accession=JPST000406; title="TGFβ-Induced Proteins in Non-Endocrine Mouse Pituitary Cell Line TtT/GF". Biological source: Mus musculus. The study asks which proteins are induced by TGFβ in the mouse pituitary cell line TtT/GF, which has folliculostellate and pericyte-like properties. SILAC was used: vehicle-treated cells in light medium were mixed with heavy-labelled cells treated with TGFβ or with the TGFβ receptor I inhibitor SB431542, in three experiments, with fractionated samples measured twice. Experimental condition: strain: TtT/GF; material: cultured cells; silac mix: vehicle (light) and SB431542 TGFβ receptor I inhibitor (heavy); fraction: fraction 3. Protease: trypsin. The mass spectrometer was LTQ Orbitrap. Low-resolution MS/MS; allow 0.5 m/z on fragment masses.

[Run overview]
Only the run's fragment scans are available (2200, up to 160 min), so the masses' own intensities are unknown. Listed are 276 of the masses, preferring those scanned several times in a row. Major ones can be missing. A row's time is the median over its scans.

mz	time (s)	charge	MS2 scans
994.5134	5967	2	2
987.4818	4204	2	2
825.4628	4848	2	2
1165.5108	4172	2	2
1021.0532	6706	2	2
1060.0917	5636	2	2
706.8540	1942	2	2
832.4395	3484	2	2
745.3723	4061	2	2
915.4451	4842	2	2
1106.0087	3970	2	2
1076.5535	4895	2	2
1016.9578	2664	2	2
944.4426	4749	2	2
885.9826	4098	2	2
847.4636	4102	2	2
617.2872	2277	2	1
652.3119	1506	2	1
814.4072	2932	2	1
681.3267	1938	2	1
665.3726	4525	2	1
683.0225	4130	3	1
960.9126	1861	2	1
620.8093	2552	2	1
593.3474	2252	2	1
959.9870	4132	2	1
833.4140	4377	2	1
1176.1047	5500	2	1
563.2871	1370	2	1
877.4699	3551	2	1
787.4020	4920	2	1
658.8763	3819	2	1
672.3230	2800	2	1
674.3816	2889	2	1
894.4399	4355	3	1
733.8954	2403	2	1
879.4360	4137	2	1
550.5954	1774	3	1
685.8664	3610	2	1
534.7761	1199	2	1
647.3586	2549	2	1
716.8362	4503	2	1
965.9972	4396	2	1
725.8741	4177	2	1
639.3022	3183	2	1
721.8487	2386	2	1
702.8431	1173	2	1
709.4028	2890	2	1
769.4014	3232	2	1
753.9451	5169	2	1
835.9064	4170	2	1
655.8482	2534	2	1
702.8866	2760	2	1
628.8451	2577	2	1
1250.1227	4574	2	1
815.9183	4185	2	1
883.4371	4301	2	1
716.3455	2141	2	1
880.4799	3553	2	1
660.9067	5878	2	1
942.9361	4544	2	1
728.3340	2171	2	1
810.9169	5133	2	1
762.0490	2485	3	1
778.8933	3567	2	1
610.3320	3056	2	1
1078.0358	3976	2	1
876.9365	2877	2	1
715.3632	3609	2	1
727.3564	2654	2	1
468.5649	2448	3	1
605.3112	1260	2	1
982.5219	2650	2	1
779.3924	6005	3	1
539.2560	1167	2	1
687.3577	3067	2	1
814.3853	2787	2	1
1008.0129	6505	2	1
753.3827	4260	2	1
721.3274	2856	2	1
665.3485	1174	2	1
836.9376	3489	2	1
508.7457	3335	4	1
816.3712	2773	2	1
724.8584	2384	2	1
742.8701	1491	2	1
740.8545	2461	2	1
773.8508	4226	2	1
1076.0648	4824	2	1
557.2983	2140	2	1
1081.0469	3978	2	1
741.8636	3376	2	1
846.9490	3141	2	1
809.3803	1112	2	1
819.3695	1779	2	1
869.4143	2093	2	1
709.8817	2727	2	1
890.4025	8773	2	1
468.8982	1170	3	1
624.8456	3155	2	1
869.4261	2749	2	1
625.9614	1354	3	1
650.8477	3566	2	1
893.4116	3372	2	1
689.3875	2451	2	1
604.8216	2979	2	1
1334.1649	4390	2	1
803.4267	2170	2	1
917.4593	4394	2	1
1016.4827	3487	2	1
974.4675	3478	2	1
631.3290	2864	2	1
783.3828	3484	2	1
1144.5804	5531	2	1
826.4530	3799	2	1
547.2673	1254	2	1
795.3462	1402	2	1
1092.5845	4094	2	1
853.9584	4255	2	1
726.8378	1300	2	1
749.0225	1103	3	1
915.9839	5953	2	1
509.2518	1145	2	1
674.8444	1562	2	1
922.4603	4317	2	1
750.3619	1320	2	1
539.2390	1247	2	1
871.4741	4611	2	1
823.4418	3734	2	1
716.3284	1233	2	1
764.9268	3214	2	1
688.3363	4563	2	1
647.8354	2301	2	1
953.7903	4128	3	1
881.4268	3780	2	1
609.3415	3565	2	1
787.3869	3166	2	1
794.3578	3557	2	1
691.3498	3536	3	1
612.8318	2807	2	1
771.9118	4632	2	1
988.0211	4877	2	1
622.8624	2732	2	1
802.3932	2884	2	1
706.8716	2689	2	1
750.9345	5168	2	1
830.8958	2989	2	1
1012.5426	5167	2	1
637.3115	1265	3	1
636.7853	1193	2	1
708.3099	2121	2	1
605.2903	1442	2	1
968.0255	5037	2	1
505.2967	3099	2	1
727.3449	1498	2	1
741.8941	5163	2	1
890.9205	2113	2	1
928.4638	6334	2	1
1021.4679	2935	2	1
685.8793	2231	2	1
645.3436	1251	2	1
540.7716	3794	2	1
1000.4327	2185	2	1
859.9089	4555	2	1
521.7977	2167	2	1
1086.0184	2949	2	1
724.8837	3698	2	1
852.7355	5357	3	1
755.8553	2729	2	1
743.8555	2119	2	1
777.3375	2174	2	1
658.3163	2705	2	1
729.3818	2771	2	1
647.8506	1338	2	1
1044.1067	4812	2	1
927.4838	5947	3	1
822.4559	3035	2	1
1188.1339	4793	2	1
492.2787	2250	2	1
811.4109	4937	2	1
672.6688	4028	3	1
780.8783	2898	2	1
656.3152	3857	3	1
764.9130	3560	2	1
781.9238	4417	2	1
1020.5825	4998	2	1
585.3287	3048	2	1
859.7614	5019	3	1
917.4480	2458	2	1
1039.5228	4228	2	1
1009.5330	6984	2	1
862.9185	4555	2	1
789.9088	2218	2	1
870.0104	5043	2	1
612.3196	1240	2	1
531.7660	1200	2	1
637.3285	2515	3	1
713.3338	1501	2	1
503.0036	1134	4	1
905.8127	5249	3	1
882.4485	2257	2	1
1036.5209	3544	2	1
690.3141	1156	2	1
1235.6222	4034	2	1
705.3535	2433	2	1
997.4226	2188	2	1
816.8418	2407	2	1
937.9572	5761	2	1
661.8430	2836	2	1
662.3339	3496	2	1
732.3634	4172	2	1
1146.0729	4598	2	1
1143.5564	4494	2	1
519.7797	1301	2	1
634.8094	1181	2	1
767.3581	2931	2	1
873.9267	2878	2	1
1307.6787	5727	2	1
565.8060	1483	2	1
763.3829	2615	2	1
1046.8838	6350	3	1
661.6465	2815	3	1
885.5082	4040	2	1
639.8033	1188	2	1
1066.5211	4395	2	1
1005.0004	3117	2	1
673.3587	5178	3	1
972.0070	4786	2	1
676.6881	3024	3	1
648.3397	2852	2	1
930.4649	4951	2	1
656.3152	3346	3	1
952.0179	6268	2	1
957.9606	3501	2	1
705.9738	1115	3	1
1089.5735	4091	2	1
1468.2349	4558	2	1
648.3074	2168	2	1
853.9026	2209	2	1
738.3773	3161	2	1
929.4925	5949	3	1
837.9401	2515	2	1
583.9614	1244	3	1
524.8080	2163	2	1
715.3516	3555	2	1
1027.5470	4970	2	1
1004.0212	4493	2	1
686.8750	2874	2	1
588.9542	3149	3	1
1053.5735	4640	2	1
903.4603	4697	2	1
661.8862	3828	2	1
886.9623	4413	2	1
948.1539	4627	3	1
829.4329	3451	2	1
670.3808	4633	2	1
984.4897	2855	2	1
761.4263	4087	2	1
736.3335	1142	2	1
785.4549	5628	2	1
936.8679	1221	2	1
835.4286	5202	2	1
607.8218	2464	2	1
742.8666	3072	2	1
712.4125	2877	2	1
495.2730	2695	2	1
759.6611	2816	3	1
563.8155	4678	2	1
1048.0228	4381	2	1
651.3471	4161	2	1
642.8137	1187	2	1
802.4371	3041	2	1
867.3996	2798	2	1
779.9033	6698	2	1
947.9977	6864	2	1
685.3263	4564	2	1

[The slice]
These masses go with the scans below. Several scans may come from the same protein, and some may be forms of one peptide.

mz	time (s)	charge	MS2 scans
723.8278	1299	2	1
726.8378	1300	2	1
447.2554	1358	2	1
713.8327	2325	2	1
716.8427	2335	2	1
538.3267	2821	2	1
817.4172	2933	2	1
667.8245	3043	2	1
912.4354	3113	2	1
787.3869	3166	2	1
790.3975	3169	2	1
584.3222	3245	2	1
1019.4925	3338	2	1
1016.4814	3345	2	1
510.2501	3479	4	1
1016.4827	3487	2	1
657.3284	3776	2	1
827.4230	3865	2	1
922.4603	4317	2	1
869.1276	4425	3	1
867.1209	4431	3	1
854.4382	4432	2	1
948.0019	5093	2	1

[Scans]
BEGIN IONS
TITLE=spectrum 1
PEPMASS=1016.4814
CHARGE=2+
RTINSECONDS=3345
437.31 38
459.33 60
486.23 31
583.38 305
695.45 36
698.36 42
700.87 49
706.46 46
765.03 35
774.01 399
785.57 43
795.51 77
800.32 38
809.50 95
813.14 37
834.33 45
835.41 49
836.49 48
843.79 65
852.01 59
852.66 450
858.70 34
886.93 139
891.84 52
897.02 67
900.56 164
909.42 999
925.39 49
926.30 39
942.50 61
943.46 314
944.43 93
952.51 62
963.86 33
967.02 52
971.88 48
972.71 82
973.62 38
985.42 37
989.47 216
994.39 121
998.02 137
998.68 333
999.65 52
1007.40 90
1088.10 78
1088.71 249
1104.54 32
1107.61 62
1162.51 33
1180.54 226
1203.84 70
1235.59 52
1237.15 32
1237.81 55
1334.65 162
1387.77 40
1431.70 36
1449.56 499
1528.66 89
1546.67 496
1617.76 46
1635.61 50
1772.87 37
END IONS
Annotation: 909.42 -> y16++, 1449.56 -> y12 or b14, 1546.67 -> y13, 852.66 -> y7, 774.01 -> y13++, 943.46 -> b17++, 583.38 -> y4 or b6, 1088.71 -> y9, 1180.54 -> b11, 989.47 -> y8, 900.56 -> y16-H2O++, 1334.65 -> y11 or b13, 886.93 -> b16++, 809.50 -> y14++ or b15-H2O++, 1007.40 -> parent-H2O++, 1528.66 -> y13-H2O, 795.51 -> y6, 967.02 -> y17++, 1635.61 -> b15, 835.41 -> y7-NH3, 834.33 -> y7-H2O, 1772.87 -> b16, 1162.51 -> b11-H2O, 486.23 -> b5
Proposed sequence: VDISAPDMDVHGPDWHLK 99%

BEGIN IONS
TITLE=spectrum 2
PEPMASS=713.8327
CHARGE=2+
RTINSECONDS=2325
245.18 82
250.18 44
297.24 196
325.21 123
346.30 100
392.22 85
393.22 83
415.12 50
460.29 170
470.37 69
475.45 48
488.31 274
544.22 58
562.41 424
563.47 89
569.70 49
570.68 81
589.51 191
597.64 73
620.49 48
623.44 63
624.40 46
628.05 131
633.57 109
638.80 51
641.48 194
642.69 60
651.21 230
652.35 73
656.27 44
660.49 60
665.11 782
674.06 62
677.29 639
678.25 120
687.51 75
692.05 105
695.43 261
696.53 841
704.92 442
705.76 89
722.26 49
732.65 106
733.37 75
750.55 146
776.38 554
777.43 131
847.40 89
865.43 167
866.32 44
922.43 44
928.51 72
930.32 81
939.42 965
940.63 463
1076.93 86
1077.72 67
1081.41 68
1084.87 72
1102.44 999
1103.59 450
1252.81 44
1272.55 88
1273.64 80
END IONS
Annotation: 1102.44 -> y9, 939.42 -> y8, 677.29 -> y6, 776.38 -> y7, 1103.59 -> y9 isotope, 704.92 -> parent-H2O++, 562.41 -> y5, 488.31 -> b5, 651.21 -> b6, 297.24 -> a4, 460.29 -> a5, 865.43 -> b8, 750.55 -> b7, 628.05 -> y11-H2O++, 777.43 -> y7 isotope, 325.21 -> b4, 678.25 -> y6 isotope, 346.30 -> y3, 847.40 -> b8-H2O, 563.47 -> y5 isotope, 1272.55 -> y11, 1273.64 -> y11 isotope, 733.37 -> b7-NH3, 652.35 -> b6 isotope, 1081.41 -> b10, 544.22 -> y5-H2O, 922.43 -> y8-NH3, 866.32 -> b8 isotope
Proposed sequence: GPGLYYVDSEGNR 99%

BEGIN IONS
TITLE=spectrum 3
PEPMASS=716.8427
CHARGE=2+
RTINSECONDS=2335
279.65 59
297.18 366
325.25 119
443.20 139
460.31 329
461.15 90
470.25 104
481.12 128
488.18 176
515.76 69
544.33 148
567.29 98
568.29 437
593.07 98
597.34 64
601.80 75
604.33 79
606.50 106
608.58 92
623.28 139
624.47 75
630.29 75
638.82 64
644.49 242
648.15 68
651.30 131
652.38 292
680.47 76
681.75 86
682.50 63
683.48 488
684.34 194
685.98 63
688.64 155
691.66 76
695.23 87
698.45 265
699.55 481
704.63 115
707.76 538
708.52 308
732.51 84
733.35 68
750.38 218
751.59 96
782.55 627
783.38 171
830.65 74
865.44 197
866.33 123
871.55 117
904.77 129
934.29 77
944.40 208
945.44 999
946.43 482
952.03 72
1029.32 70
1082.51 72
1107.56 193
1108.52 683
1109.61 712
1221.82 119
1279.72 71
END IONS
Compared with scan 2, the neutral mass is about 6.02 Da heavier. The peaks in common include scan 2's b4, b5, b6, b7 and b8. Moved by the same mass: that scan's y5 to 568.29, y6 to 683.48, y7 to 782.55, y8 to 945.44, y9 to 1108.52.
Annotation: 945.44 -> y8, 1108.52 -> y9, 782.55 -> y7, 707.76 -> parent-H2O++, 683.48 -> y6, 946.43 -> y8 isotope, 568.29 -> y5, 297.18 -> a4, 460.31 -> a5, 750.38 -> b7, 865.44 -> b8, 684.34 -> y6 isotope, 488.18 -> b5, 783.38 -> y7 isotope, 688.64 -> y12++, 623.28 -> a6, 651.30 -> b6, 481.12 -> y4, 866.33 -> b8 isotope, 325.25 -> b4, 470.25 -> b5-H2O
Proposed sequence: GPGLYYVDSEGNR[Label:13C(6)] 99%

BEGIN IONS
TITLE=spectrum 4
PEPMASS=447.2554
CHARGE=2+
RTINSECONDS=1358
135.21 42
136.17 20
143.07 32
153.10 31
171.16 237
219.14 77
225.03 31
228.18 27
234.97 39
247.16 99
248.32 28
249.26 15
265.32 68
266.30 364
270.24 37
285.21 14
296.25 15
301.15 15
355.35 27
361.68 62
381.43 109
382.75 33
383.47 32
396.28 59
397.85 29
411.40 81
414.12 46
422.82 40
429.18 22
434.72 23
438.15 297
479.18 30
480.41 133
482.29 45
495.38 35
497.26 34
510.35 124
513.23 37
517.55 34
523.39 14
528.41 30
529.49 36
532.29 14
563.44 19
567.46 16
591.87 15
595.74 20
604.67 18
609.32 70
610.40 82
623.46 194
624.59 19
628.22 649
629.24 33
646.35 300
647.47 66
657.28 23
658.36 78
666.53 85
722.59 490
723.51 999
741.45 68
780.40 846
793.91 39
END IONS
Annotation: 723.51 -> y7, 780.40 -> y8, 628.22 -> b7, 266.30 -> y2, 438.15 -> parent-H2O++, 171.16 -> b2, 480.41 -> y4, 381.43 -> y3, 666.53 -> y6, 610.40 -> b7-H2O, 609.32 -> y5, 741.45 -> b8, 396.28 -> b5-H2O, 414.12 -> b5, 135.21 -> y1-H2O, 513.23 -> b6, 495.38 -> b6-H2O, 629.24 -> b7 isotope, 228.18 -> b3, 285.21 -> b4
Proposed sequence: LGGGEVDLK[Label:13C(6)] 99%

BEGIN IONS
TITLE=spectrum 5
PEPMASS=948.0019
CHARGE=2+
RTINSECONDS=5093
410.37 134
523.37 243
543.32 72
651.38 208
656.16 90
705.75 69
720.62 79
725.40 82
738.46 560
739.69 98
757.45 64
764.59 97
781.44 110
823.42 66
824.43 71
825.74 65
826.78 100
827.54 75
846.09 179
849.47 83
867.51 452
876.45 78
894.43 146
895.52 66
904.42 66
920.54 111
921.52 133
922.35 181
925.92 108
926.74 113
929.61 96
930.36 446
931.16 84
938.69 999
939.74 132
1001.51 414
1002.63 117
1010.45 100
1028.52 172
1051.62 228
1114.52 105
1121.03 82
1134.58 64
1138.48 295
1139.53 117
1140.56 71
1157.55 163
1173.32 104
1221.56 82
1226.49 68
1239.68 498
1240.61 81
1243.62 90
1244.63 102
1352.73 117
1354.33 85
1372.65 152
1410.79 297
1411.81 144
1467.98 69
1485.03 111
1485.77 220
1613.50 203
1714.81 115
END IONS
Annotation: 738.46 -> y6, 1239.68 -> y11, 867.51 -> y7, 1138.48 -> y10, 523.37 -> y4, 1051.62 -> y9, 1485.77 -> b13, 651.38 -> y5, 1028.52 -> b9, 1157.55 -> b10, 1372.65 -> b12, 410.37 -> y3, 921.52 -> y8-NH3, 1139.53 -> y10 isotope, 1352.73 -> y12, 1714.81 -> b15, 920.54 -> y8-H2O, 1244.63 -> b11, 1010.45 -> b9-H2O, 849.47 -> y7-H2O, 1240.61 -> y11 isotope, 543.32 -> b4, 1226.49 -> b11-H2O, 757.45 -> b6
Proposed sequence: LENWITSLAESQLQTR[Label:13C(6)] 99%

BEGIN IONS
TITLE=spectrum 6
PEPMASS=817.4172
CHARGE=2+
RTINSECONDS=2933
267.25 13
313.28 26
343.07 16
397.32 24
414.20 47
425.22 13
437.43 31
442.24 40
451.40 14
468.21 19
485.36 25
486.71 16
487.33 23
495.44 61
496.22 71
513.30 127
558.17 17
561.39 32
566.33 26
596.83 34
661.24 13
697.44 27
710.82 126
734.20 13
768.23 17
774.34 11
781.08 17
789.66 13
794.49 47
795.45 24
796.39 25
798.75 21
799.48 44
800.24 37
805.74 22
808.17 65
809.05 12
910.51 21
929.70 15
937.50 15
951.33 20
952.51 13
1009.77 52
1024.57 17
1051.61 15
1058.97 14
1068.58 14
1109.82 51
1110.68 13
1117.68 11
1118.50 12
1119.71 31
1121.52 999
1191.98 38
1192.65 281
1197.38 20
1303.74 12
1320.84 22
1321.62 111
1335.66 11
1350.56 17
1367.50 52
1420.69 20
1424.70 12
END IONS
Annotation: 1121.52 -> y11, 1192.65 -> y12, 513.30 -> b5, 710.82 -> y14++, 1321.62 -> y13, 496.22 -> b5-NH3, 495.44 -> b5-H2O, 1367.50 -> b13, 414.20 -> a4, 794.49 -> y8-NH3, 442.24 -> b4, 596.83 -> y12++, 561.39 -> y11++, 437.43 -> y5, 697.44 -> y7, 566.33 -> y6, 313.28 -> b3, 485.36 -> a5, 397.32 -> y8-H2O++, 910.51 -> y9
Proposed sequence: VNVEAPNVNMEGLGGK[Label:13C(6)] 99%

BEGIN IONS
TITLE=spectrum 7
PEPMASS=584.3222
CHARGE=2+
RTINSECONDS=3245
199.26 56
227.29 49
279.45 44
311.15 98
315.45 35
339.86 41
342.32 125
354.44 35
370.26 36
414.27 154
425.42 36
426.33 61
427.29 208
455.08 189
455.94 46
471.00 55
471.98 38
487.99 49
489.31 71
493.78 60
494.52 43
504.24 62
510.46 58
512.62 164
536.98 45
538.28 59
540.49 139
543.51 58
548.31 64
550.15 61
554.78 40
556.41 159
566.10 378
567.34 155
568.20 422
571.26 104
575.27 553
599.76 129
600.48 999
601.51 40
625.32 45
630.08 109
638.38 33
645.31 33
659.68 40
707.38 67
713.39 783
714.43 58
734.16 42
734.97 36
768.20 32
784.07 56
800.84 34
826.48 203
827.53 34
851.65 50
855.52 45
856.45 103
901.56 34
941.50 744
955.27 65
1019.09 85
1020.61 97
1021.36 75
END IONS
Annotation: 600.48 -> y5, 713.39 -> y6, 941.50 -> y8, 575.27 -> parent-H2O++, 568.20 -> b5, 427.29 -> a4, 826.48 -> y7, 455.08 -> b4, 414.27 -> y3, 540.49 -> a5, 342.32 -> b3, 714.43 -> y6 isotope, 199.26 -> a2, 227.29 -> b2, 455.94 -> b4 isotope, 625.32 -> b6, 855.52 -> b8, 601.51 -> y5 isotope
Proposed sequence: ILDILGETC[Carbamidomethyl]K[Label:13C(6)] 99%

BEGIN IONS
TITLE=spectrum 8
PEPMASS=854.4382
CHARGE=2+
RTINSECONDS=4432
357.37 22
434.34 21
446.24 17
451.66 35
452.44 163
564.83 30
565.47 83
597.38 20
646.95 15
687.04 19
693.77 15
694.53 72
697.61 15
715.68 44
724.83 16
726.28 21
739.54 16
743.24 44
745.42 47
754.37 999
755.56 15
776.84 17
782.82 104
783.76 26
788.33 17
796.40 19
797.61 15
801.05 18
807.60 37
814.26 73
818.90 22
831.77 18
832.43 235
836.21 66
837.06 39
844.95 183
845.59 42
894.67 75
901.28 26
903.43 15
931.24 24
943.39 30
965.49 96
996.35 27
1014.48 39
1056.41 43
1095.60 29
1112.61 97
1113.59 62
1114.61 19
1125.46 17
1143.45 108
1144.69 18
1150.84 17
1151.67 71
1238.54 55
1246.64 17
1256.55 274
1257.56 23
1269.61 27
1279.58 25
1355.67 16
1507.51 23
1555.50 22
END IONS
Annotation: 754.37 -> y13++, 1256.55 -> b11, 844.95 -> parent-H2O++, 452.44 -> y4, 1143.45 -> b10, 965.49 -> y9, 565.47 -> y5, 894.67 -> y8, 814.26 -> b7, 694.53 -> y6, 1151.67 -> y10, 1238.54 -> b11-H2O, 743.24 -> b6, 1014.48 -> b9, 807.60 -> y7, 996.35 -> b9-H2O, 901.28 -> b8, 1279.58 -> y11, 1257.56 -> b11 isotope, 818.90 -> y14++, 434.34 -> y4-H2O, 726.28 -> b6-NH3
Proposed sequence: AEPMQWASLELPTTK[Label:13C(6)] 99%

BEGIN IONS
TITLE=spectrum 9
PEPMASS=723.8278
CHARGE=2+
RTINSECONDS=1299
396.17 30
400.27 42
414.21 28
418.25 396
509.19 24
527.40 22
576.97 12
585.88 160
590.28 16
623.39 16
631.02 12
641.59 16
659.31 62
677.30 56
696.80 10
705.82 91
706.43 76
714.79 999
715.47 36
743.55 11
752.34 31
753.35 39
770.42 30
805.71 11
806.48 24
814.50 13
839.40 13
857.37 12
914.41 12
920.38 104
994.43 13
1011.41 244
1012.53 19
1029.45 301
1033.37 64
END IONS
Annotation: 714.79 -> parent-H2O++, 418.25 -> y4, 1029.45 -> b9, 1011.41 -> b9-H2O, 585.88 -> y11++, 920.38 -> y9, 1033.37 -> y10, 677.30 -> y7, 400.27 -> y4-H2O, 753.35 -> b6-NH3, 752.34 -> b6-H2O, 396.17 -> b3-H2O, 770.42 -> b6, 414.21 -> b3, 509.19 -> b4-H2O, 806.48 -> y8, 527.40 -> b4, 1012.53 -> b9-H2O isotope, 839.40 -> b7-H2O, 857.37 -> b7, 914.41 -> b8
Proposed sequence: EFHLNESGDPSSK 99%

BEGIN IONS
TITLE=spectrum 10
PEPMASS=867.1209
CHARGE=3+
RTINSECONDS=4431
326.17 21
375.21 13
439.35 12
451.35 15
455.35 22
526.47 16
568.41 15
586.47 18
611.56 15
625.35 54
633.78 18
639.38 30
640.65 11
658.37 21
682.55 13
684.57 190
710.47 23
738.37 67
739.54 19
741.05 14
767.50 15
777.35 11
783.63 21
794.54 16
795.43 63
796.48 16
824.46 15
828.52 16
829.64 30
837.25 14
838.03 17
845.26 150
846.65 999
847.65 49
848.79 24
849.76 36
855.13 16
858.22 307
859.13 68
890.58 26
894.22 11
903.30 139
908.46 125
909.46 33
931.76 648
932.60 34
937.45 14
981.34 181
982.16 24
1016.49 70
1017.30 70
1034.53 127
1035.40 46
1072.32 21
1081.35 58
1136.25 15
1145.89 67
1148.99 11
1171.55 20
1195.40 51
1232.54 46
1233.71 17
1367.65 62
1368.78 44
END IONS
Annotation: 846.65 -> y15++, 931.76 -> y17++, 684.57 -> y12++, 981.34 -> y18++, 903.30 -> y16++, 1034.53 -> y9, 908.46 -> b9, 738.37 -> b7, 795.43 -> b8, 1367.65 -> y12, 1232.54 -> b12, 1035.40 -> y9 isotope, 1368.78 -> y12 isotope, 909.46 -> b9 isotope, 639.38 -> b6, 783.63 -> b15++, 1171.55 -> y10, 739.54 -> b7 isotope, 1233.71 -> b12 isotope, 796.48 -> b8 isotope
Proposed sequence: LPVEEAVGIPNIPVHPIGYNDAER 99%

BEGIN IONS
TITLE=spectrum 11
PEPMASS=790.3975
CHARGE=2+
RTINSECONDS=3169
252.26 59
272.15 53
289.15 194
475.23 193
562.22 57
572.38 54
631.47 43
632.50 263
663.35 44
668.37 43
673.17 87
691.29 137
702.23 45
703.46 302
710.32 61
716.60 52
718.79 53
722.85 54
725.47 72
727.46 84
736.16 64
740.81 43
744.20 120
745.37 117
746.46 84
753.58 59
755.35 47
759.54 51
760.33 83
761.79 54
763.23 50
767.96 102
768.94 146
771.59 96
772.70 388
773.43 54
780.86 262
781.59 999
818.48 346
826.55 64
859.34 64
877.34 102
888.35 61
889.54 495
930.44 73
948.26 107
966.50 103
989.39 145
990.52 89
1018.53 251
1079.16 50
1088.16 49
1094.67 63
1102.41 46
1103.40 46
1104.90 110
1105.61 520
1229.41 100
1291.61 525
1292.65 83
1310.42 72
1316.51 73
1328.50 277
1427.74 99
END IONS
Annotation: 781.59 -> parent-H2O++, 1291.61 -> y12, 1105.61 -> y11, 889.54 -> y9, 818.48 -> y8, 703.46 -> y7, 1328.50 -> b12, 632.50 -> y6, 1018.53 -> y10, 289.15 -> b2, 475.23 -> b3, 691.29 -> b5, 744.20 -> b6-H2O, 948.26 -> b8, 877.34 -> b7, 1229.41 -> b11, 1427.74 -> b13, 673.17 -> b5-H2O, 1292.65 -> y12 isotope, 930.44 -> b8-H2O, 859.34 -> b7-H2O, 710.32 -> y13++, 252.26 -> y2, 562.22 -> b4, 272.15 -> b2-NH3, 663.35 -> a5
Proposed sequence: C[Carbamidomethyl]QWSEADAPLAVVK[Label:13C(6)] 99%

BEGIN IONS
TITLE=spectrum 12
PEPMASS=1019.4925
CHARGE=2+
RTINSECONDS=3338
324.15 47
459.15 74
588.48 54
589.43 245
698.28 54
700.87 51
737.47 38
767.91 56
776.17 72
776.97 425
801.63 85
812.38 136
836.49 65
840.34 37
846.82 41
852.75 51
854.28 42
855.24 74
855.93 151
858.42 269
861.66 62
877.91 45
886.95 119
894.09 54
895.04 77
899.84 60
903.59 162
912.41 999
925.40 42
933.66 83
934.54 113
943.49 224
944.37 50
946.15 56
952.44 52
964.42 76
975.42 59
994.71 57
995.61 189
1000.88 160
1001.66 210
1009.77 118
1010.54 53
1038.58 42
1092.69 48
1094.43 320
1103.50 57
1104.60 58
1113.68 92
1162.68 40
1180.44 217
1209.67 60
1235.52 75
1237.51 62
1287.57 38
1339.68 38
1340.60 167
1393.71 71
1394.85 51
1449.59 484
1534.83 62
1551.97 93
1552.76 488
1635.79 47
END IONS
Relative to scan 1, the neutral mass is about 6.02 Da heavier. Shared peaks include that scan's b11, b15, b16++ and b17++. Shifted by that mass: scan 1's y6 to 801.63, y7 to 858.42, y8 to 995.61, y9 to 1094.43, y13 to 1552.76.
Annotation: 912.41 -> y16++, 1552.76 -> y13, 1449.59 -> b14, 776.97 -> y13++, 1094.43 -> y9, 858.42 -> y7, 589.43 -> y4, 943.49 -> b17++, 1180.44 -> b11, 995.61 -> y8, 1340.60 -> y11, 903.59 -> y16-H2O++, 855.93 -> y15++, 812.38 -> y14++ or b8-NH3, 886.95 -> b16++, 934.54 -> b17-H2O++, 801.63 -> y6, 1237.51 -> b12, 1534.83 -> y13-H2O, 1209.67 -> y10, 698.28 -> b7, 1635.79 -> b15, 1162.68 -> b11-H2O, 840.34 -> y7-H2O
Proposed sequence: VDISAPDMDVHGPDWHLK[Label:13C(6)] 99%

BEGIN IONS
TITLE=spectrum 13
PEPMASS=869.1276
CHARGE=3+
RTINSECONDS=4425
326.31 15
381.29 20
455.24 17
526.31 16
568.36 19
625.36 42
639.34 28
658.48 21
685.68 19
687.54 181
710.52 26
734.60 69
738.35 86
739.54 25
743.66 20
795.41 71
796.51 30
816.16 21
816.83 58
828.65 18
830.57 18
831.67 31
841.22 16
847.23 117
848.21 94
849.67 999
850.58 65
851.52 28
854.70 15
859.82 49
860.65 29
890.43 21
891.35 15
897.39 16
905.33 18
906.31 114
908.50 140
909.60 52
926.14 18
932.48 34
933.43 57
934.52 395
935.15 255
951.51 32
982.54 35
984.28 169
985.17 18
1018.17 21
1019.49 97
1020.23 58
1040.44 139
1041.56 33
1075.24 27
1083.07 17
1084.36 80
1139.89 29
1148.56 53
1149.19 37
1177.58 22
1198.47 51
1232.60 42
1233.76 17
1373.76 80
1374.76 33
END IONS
Relative to scan 10, this peptide measures about 6.02 Da heavier. Recurring here: scan 10's b6, b7, b8, b9 and b12. Shifted by that mass, divided by the ion's charge: scan 10's y9 to 1040.44, y10 to 1177.58, y12 to 1373.76, y12++ to 687.54, y15++ to 849.67.
Annotation: 849.67 -> y15++, 934.52 -> y17++, 687.54 -> y12++, 984.28 -> y18++, 908.50 -> b9, 1040.44 -> y9, 906.31 -> y16++, 1019.49 -> y19++, 738.35 -> b7, 1373.76 -> y12, 795.41 -> b8, 909.60 -> b9 isotope, 1232.60 -> b12, 1374.76 -> y12 isotope, 1041.56 -> y9 isotope, 796.51 -> b8 isotope, 639.34 -> b6, 739.54 -> b7 isotope, 1177.58 -> y10, 890.43 -> b9-H2O, 1233.76 -> b12 isotope, 891.35 -> b9-H2O isotope
Proposed sequence: LPVEEAVGIPNIPVHPIGYNDAER[Label:13C(6)] 99%

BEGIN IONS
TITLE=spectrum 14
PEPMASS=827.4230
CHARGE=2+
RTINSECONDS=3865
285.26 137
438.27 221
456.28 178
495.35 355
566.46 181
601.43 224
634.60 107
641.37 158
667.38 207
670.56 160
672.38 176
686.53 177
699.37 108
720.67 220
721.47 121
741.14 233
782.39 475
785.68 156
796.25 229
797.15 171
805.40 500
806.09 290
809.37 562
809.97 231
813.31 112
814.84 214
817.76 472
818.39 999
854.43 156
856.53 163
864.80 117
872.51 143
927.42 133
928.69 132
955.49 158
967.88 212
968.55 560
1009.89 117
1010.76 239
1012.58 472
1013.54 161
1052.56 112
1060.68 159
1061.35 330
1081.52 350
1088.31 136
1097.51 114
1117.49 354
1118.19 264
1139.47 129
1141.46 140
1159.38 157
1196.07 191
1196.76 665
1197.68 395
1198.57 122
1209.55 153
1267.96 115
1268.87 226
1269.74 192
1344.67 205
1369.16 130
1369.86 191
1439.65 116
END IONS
Annotation: 818.39 -> parent-H2O++, 968.55 -> y8, 782.39 -> y7, 495.35 -> y4, 1081.52 -> y9, 438.27 -> y3, 667.38 -> y6, 1344.67 -> b12, 566.46 -> y5, 686.53 -> b6, 854.43 -> b7-H2O, 1209.55 -> y10, 872.51 -> b7
Proposed sequence: LVTMQIWDTAGQER[Label:13C(6)] 99%

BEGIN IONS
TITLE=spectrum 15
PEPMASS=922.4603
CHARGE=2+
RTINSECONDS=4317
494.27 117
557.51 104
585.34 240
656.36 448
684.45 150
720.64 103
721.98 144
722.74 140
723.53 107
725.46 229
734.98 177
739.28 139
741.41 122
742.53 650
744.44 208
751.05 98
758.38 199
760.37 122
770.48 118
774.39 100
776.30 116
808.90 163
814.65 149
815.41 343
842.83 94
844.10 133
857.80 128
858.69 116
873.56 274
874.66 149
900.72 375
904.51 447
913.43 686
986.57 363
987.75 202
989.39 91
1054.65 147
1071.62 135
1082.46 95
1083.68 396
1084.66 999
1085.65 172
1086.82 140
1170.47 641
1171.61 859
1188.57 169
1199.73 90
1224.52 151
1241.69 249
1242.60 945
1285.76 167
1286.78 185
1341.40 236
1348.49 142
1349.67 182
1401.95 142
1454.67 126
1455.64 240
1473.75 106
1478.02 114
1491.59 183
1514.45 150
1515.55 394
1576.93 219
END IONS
Annotation: 1084.66 -> y10, 1242.60 -> y12, 1171.61 -> y11, 913.43 -> parent-H2O++, 1170.47 -> b12-H2O, 656.36 -> y6, 986.57 -> b10, 585.34 -> b6-NH3, 1455.64 -> y14, 987.75 -> b10 isotope, 1491.59 -> b15, 1085.65 -> y10 isotope, 1188.57 -> b12, 1224.52 -> y12-H2O, 760.37 -> b8, 494.27 -> y9++, 1473.75 -> b15-H2O
Proposed sequence: GPSFNVASPESDFGVSLK[Label:13C(6)] 99%

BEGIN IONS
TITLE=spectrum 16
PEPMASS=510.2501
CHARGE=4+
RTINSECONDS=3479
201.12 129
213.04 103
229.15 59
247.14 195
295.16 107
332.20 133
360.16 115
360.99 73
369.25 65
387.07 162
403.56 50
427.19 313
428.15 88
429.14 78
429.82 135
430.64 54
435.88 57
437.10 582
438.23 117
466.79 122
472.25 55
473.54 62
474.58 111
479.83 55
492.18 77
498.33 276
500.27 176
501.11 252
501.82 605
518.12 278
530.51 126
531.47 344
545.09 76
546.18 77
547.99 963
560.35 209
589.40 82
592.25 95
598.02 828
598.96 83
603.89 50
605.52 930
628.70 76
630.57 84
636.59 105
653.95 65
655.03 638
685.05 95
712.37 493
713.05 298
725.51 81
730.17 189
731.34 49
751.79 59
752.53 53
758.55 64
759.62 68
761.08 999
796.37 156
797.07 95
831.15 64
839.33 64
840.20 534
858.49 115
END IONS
Annotation: 761.08 -> y13++, 547.99 -> y9++, 605.52 -> y10++, 598.02 -> y16+++, 655.03 -> y11++, 437.10 -> y11+++, 840.20 -> y15++, 712.37 -> y12++, 531.47 -> y14+++, 518.12 -> b5, 498.33 -> y8++, 560.35 -> y15+++, 247.14 -> b2, 730.17 -> b7, 796.37 -> y14++, 429.82 -> y7++, 332.20 -> a3, 858.49 -> y7, 360.16 -> b3, 295.16 -> y4++, 589.40 -> y4, 725.51 -> b14++, 731.34 -> b7 isotope
Proposed sequence: MDISAPDVDVHGPDWHLK[Label:13C(6)] 99%

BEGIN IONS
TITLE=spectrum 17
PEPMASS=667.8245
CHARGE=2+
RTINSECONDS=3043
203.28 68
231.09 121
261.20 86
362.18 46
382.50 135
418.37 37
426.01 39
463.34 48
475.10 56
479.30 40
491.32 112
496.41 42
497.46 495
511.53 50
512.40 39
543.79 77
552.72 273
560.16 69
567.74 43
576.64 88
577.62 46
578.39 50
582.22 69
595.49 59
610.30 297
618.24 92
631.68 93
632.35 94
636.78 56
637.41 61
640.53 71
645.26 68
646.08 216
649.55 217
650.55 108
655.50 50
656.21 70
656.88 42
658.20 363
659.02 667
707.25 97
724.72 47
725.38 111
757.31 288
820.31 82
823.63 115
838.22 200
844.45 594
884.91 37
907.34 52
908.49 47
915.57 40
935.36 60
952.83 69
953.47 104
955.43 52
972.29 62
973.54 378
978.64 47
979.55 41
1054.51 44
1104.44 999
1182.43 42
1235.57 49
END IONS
Annotation: 1104.44 -> y9, 659.02 -> parent-H2O++, 844.45 -> y7, 497.46 -> y4, 973.54 -> y8, 610.30 -> y5, 757.31 -> y6, 552.72 -> y9++, 838.22 -> b7, 382.50 -> y3, 231.09 -> b2, 491.32 -> b4, 725.38 -> b6, 953.47 -> b8, 707.25 -> b6-H2O, 618.24 -> y10++, 820.31 -> b7-H2O, 560.16 -> b5-H2O, 203.28 -> a2, 935.36 -> b8-H2O, 955.43 -> y8-H2O, 578.39 -> b5, 1235.57 -> y10, 463.34 -> a4, 362.18 -> b3, 1054.51 -> b9, 1182.43 -> b10, 479.30 -> y4-H2O
Proposed sequence: VMMESFIDTQK[Label:13C(6)] 99%

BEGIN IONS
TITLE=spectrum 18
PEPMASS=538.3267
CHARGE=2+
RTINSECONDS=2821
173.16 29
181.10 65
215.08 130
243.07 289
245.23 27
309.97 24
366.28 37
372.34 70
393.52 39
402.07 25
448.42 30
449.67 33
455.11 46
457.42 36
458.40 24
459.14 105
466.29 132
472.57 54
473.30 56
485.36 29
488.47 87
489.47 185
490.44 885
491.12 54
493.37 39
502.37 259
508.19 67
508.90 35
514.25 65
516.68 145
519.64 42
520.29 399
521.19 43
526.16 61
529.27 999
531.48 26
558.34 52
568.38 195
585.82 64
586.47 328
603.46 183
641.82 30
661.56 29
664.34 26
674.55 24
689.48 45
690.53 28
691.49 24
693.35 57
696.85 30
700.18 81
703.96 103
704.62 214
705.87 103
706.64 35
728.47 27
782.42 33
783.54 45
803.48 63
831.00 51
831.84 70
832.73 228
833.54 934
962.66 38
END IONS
Annotation: 529.27 -> parent-H2O++, 833.54 -> y7, 490.44 -> y4, 586.47 -> b5, 243.07 -> b2, 704.62 -> y6, 568.38 -> b5-H2O, 603.46 -> y5, 215.08 -> a2, 372.34 -> b3, 181.10 -> y1, 393.52 -> y3, 962.66 -> y8, 782.42 -> b7
Proposed sequence: LEETLPVIR[Label:13C(6)] 99%

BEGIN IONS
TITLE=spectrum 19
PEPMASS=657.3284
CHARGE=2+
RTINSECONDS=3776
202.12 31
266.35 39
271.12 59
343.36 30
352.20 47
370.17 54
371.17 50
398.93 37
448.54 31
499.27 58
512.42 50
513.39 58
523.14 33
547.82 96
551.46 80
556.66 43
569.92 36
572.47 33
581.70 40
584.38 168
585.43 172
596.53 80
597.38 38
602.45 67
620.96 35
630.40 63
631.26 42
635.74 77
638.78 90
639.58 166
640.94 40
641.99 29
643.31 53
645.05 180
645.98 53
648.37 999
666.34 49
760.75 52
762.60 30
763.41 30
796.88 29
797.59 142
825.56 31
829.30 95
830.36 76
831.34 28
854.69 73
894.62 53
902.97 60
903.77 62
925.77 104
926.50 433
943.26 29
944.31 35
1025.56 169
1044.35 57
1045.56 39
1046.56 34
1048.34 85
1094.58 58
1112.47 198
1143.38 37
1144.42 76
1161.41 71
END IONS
Annotation: 926.50 -> y7, 1112.47 -> y9, 1025.56 -> y8, 797.59 -> y6, 547.82 -> y9-H2O++, 1048.34 -> b9, 551.46 -> y4, 1144.42 -> b10-NH3, 1161.41 -> b10, 630.40 -> b6-H2O, 271.12 -> b3-H2O, 499.27 -> b5-H2O, 1094.58 -> y9-H2O, 370.17 -> b4-H2O, 666.34 -> y5, 266.35 -> y2, 202.12 -> b2, 763.41 -> b7
Proposed sequence: SNSVEMDWVLK[Label:13C(6)] 99%

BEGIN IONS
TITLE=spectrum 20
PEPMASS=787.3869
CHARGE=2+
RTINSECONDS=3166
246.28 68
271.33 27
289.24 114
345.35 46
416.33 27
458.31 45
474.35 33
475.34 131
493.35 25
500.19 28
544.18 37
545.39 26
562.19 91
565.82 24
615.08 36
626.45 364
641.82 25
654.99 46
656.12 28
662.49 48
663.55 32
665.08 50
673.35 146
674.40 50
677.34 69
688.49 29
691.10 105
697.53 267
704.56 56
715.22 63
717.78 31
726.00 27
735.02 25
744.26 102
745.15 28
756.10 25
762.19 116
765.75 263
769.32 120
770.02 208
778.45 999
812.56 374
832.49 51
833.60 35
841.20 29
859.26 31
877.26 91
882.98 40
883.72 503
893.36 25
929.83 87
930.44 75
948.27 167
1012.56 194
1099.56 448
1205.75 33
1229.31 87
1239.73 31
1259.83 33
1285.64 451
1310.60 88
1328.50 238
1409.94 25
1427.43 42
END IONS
Relative to scan 11, the neutral mass is about 6.02 Da lighter. Shared peaks include that scan's b2, b3, b4, b5, b7, b8, b11 and b12. Moved by the same mass: scan 11's y2 to 246.28, y6 to 626.45, y7 to 697.53, y8 to 812.56, y9 to 883.72.
Annotation: 778.45 -> parent-H2O++, 883.72 -> y9, 1285.64 -> y12, 1099.56 -> y11, 812.56 -> y8, 626.45 -> y6, 697.53 -> y7, 1328.50 -> b12, 1012.56 -> y10, 948.27 -> b8, 673.35 -> b5-H2O, 475.34 -> b3, 762.19 -> b6, 289.24 -> b2, 691.10 -> b5, 744.26 -> b6-H2O, 877.26 -> b7, 562.19 -> b4, 1310.60 -> b12-H2O, 1229.31 -> b11, 930.44 -> b8-H2O, 246.28 -> y2, 674.40 -> b5-H2O isotope, 345.35 -> y3, 458.31 -> b3-NH3, 544.18 -> b4-H2O, 859.26 -> b7-H2O, 416.33 -> y4
Proposed sequence: C[Carbamidomethyl]QWSEADAPLAVVK 99%

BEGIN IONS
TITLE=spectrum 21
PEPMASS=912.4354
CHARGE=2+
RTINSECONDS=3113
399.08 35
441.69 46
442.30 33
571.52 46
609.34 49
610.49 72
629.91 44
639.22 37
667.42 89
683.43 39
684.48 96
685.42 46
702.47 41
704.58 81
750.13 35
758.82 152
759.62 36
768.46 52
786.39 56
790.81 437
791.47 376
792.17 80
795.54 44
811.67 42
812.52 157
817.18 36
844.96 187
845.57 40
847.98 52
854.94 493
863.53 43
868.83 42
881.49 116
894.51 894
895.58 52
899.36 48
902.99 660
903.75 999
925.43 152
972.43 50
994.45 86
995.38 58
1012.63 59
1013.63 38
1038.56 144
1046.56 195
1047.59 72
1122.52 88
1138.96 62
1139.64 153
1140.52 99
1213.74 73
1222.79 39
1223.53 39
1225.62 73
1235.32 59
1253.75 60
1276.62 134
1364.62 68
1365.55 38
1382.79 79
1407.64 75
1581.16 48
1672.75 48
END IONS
Annotation: 903.75 -> parent-H2O++, 812.52 -> y6 or y13++, 1139.64 -> y9, 925.43 -> y7, 1038.56 -> y8, 1276.62 -> y10, 881.49 -> b8-H2O, 684.48 -> y5, 667.42 -> y5-NH3 or b6-H2O, 1122.52 -> b10-H2O, 994.45 -> b9-H2O, 704.58 -> y11++, 1382.79 -> b12, 1407.64 -> y11, 1225.62 -> a11, 1364.62 -> b12-H2O, 1253.75 -> b11, 1012.63 -> b9, 995.38 -> b9-H2O isotope, 786.39 -> b7, 847.98 -> y14++, 899.36 -> b8, 685.42 -> y5 isotope, 1013.63 -> b9 isotope, 399.08 -> b4-H2O, 442.30 -> y3
Proposed sequence: EASEMHTLLQLEC[Carbamidomethyl]EK[Label:13C(6)] 99%

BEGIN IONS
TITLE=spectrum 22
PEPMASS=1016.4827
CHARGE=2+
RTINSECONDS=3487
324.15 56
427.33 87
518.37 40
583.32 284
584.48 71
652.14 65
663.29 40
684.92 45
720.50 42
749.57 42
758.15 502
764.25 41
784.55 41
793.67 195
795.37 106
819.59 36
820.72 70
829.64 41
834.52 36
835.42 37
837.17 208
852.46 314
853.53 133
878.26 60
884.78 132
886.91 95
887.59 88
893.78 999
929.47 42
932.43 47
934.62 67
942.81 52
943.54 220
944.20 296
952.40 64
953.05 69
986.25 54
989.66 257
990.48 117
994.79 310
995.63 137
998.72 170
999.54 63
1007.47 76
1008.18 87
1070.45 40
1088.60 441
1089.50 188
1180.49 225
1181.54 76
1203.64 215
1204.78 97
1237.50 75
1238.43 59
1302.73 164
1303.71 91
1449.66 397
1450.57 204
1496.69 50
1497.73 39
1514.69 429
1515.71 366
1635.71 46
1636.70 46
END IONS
Compared with scan 16, the neutral mass is about 6.02 Da lighter. Recurring here: scan 16's b5. Shifted by that mass, divided by the ion's charge: scan 16's y4 to 583.32, y7 to 852.46, y13++ to 758.15, y14++ to 793.67, y15++ to 837.17.
Annotation: 893.78 -> y16++, 758.15 -> y13++, 1088.60 -> y9, 1514.69 -> y13, 1449.66 -> b14, 1515.71 -> y13 isotope, 852.46 -> y7, 583.32 -> y4, 989.66 -> y8, 1180.49 -> b11, 943.54 -> b17++, 1203.64 -> y10, 837.17 -> y15++, 1450.57 -> b14 isotope, 793.67 -> y14++, 1089.50 -> y9 isotope, 1302.73 -> y11, 853.53 -> y7 isotope, 990.48 -> y8 isotope, 795.37 -> y6, 1204.78 -> y10 isotope, 886.91 -> b16++, 1303.71 -> y11 isotope, 1181.54 -> b11 isotope, 1007.47 -> parent-H2O++, 1237.50 -> b12, 584.48 -> y4 isotope, 1238.43 -> b12 isotope, 1496.69 -> y13-H2O, 1636.70 -> b15 isotope, 1635.71 -> b15, 784.55 -> y14-H2O++, 518.37 -> b5, 835.42 -> y7-NH3, 834.52 -> y7-H2O
Proposed sequence: MDISAPDVDVHGPDWHLK 99%

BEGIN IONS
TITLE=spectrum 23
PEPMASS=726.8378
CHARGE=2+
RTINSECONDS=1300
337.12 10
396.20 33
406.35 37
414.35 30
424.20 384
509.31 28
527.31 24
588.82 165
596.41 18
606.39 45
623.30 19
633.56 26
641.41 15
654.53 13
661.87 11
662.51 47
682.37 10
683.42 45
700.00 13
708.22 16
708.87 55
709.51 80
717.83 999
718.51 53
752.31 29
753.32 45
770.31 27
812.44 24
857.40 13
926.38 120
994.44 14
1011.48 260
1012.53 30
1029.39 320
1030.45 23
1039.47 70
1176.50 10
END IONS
Against scan 9, this peptide measures about 6.02 Da heavier. Recurring here: that scan's b3, b4, b6, b7 and b9. Moved by the same mass: that scan's y4 to 424.20, y7 to 683.42, y8 to 812.44, y9 to 926.38, y10 to 1039.47.
Annotation: 717.83 -> parent-H2O++, 424.20 -> y4, 1029.39 -> b9, 1011.48 -> b9-H2O, 588.82 -> y11++, 926.38 -> y9, 1039.47 -> y10, 662.51 -> y12++, 753.32 -> b6-NH3, 683.42 -> y7, 406.35 -> y4-H2O, 396.20 -> b3-H2O, 414.35 -> b3, 1012.53 -> b9-H2O isotope, 752.31 -> b6-H2O, 509.31 -> b4-H2O, 770.31 -> b6, 812.44 -> y8, 527.31 -> b4, 1030.45 -> b9 isotope, 623.30 -> b5-H2O, 857.40 -> b7
Proposed sequence: EFHLNESGDPSSK[Label:13C(6)] 99%

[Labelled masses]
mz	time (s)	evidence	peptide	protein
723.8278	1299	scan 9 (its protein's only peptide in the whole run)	EFHLNESGDPSSK	Set (rests on one peptide)
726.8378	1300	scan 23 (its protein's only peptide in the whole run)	EFHLNESGDPSSK[Label:13C(6)]	Set (rests on one peptide)
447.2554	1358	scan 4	LGGGEVDLK[Label:13C(6)]	Ahnak
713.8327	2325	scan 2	GPGLYYVDSEGNR	Psmb5
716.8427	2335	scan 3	GPGLYYVDSEGNR[Label:13C(6)]	Psmb5
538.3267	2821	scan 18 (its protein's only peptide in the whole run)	LEETLPVIR[Label:13C(6)]	Get3 (rests on one peptide)
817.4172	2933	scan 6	VNVEAPNVNMEGLGGK[Label:13C(6)]	Ahnak
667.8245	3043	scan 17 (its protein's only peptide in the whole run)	VMMESFIDTQK[Label:13C(6)]	Mcm2 (rests on one peptide)
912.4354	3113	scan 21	EASEMHTLLQLEC[Carbamidomethyl]EK[Label:13C(6)]	Ktn1
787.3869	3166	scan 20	C[Carbamidomethyl]QWSEADAPLAVVK	Safb (or a close relative)
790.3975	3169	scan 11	C[Carbamidomethyl]QWSEADAPLAVVK[Label:13C(6)]	Safb (or a close relative)
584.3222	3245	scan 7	ILDILGETC[Carbamidomethyl]K[Label:13C(6)]	Safb (or a close relative)
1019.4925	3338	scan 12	VDISAPDMDVHGPDWHLK[Label:13C(6)]	Ahnak
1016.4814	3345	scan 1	VDISAPDMDVHGPDWHLK	Ahnak
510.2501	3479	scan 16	MDISAPDVDVHGPDWHLK[Label:13C(6)]	Ahnak
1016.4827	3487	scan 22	MDISAPDVDVHGPDWHLK	Ahnak
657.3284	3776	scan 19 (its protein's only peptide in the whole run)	SNSVEMDWVLK[Label:13C(6)]	Hnrnph2 (rests on one peptide)
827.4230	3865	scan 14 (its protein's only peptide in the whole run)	LVTMQIWDTAGQER[Label:13C(6)]	Rab7a (rests on one peptide)
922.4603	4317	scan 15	GPSFNVASPESDFGVSLK[Label:13C(6)]	Ahnak
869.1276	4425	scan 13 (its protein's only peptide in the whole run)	LPVEEAVGIPNIPVHPIGYNDAER[Label:13C(6)]	Naalad2 (rests on one peptide)
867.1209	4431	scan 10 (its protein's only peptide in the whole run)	LPVEEAVGIPNIPVHPIGYNDAER	Naalad2 (rests on one peptide)
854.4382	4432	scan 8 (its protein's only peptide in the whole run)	AEPMQWASLELPTTK[Label:13C(6)]	Chordc1 (rests on one peptide)
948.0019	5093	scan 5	LENWITSLAESQLQTR[Label:13C(6)]	Stat3

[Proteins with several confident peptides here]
- Scans 1, 4, 6, 12, 15, 16 and 22: 5 peptides of AHNAK nucleoprotein (Ahnak, E9Q616). These scans cover residues 665-680, 3948-3965, 4076-4093, 4715-4723 and 5318-5335 of its 5656 residues.
- Scans 7, 11 and 20: 2 peptides of Scaffold attachment factor B1 (Safb, D3YXK2). These scans cover residues 217-226 and 303-316 of its 937 residues. Each could also come from a close relative.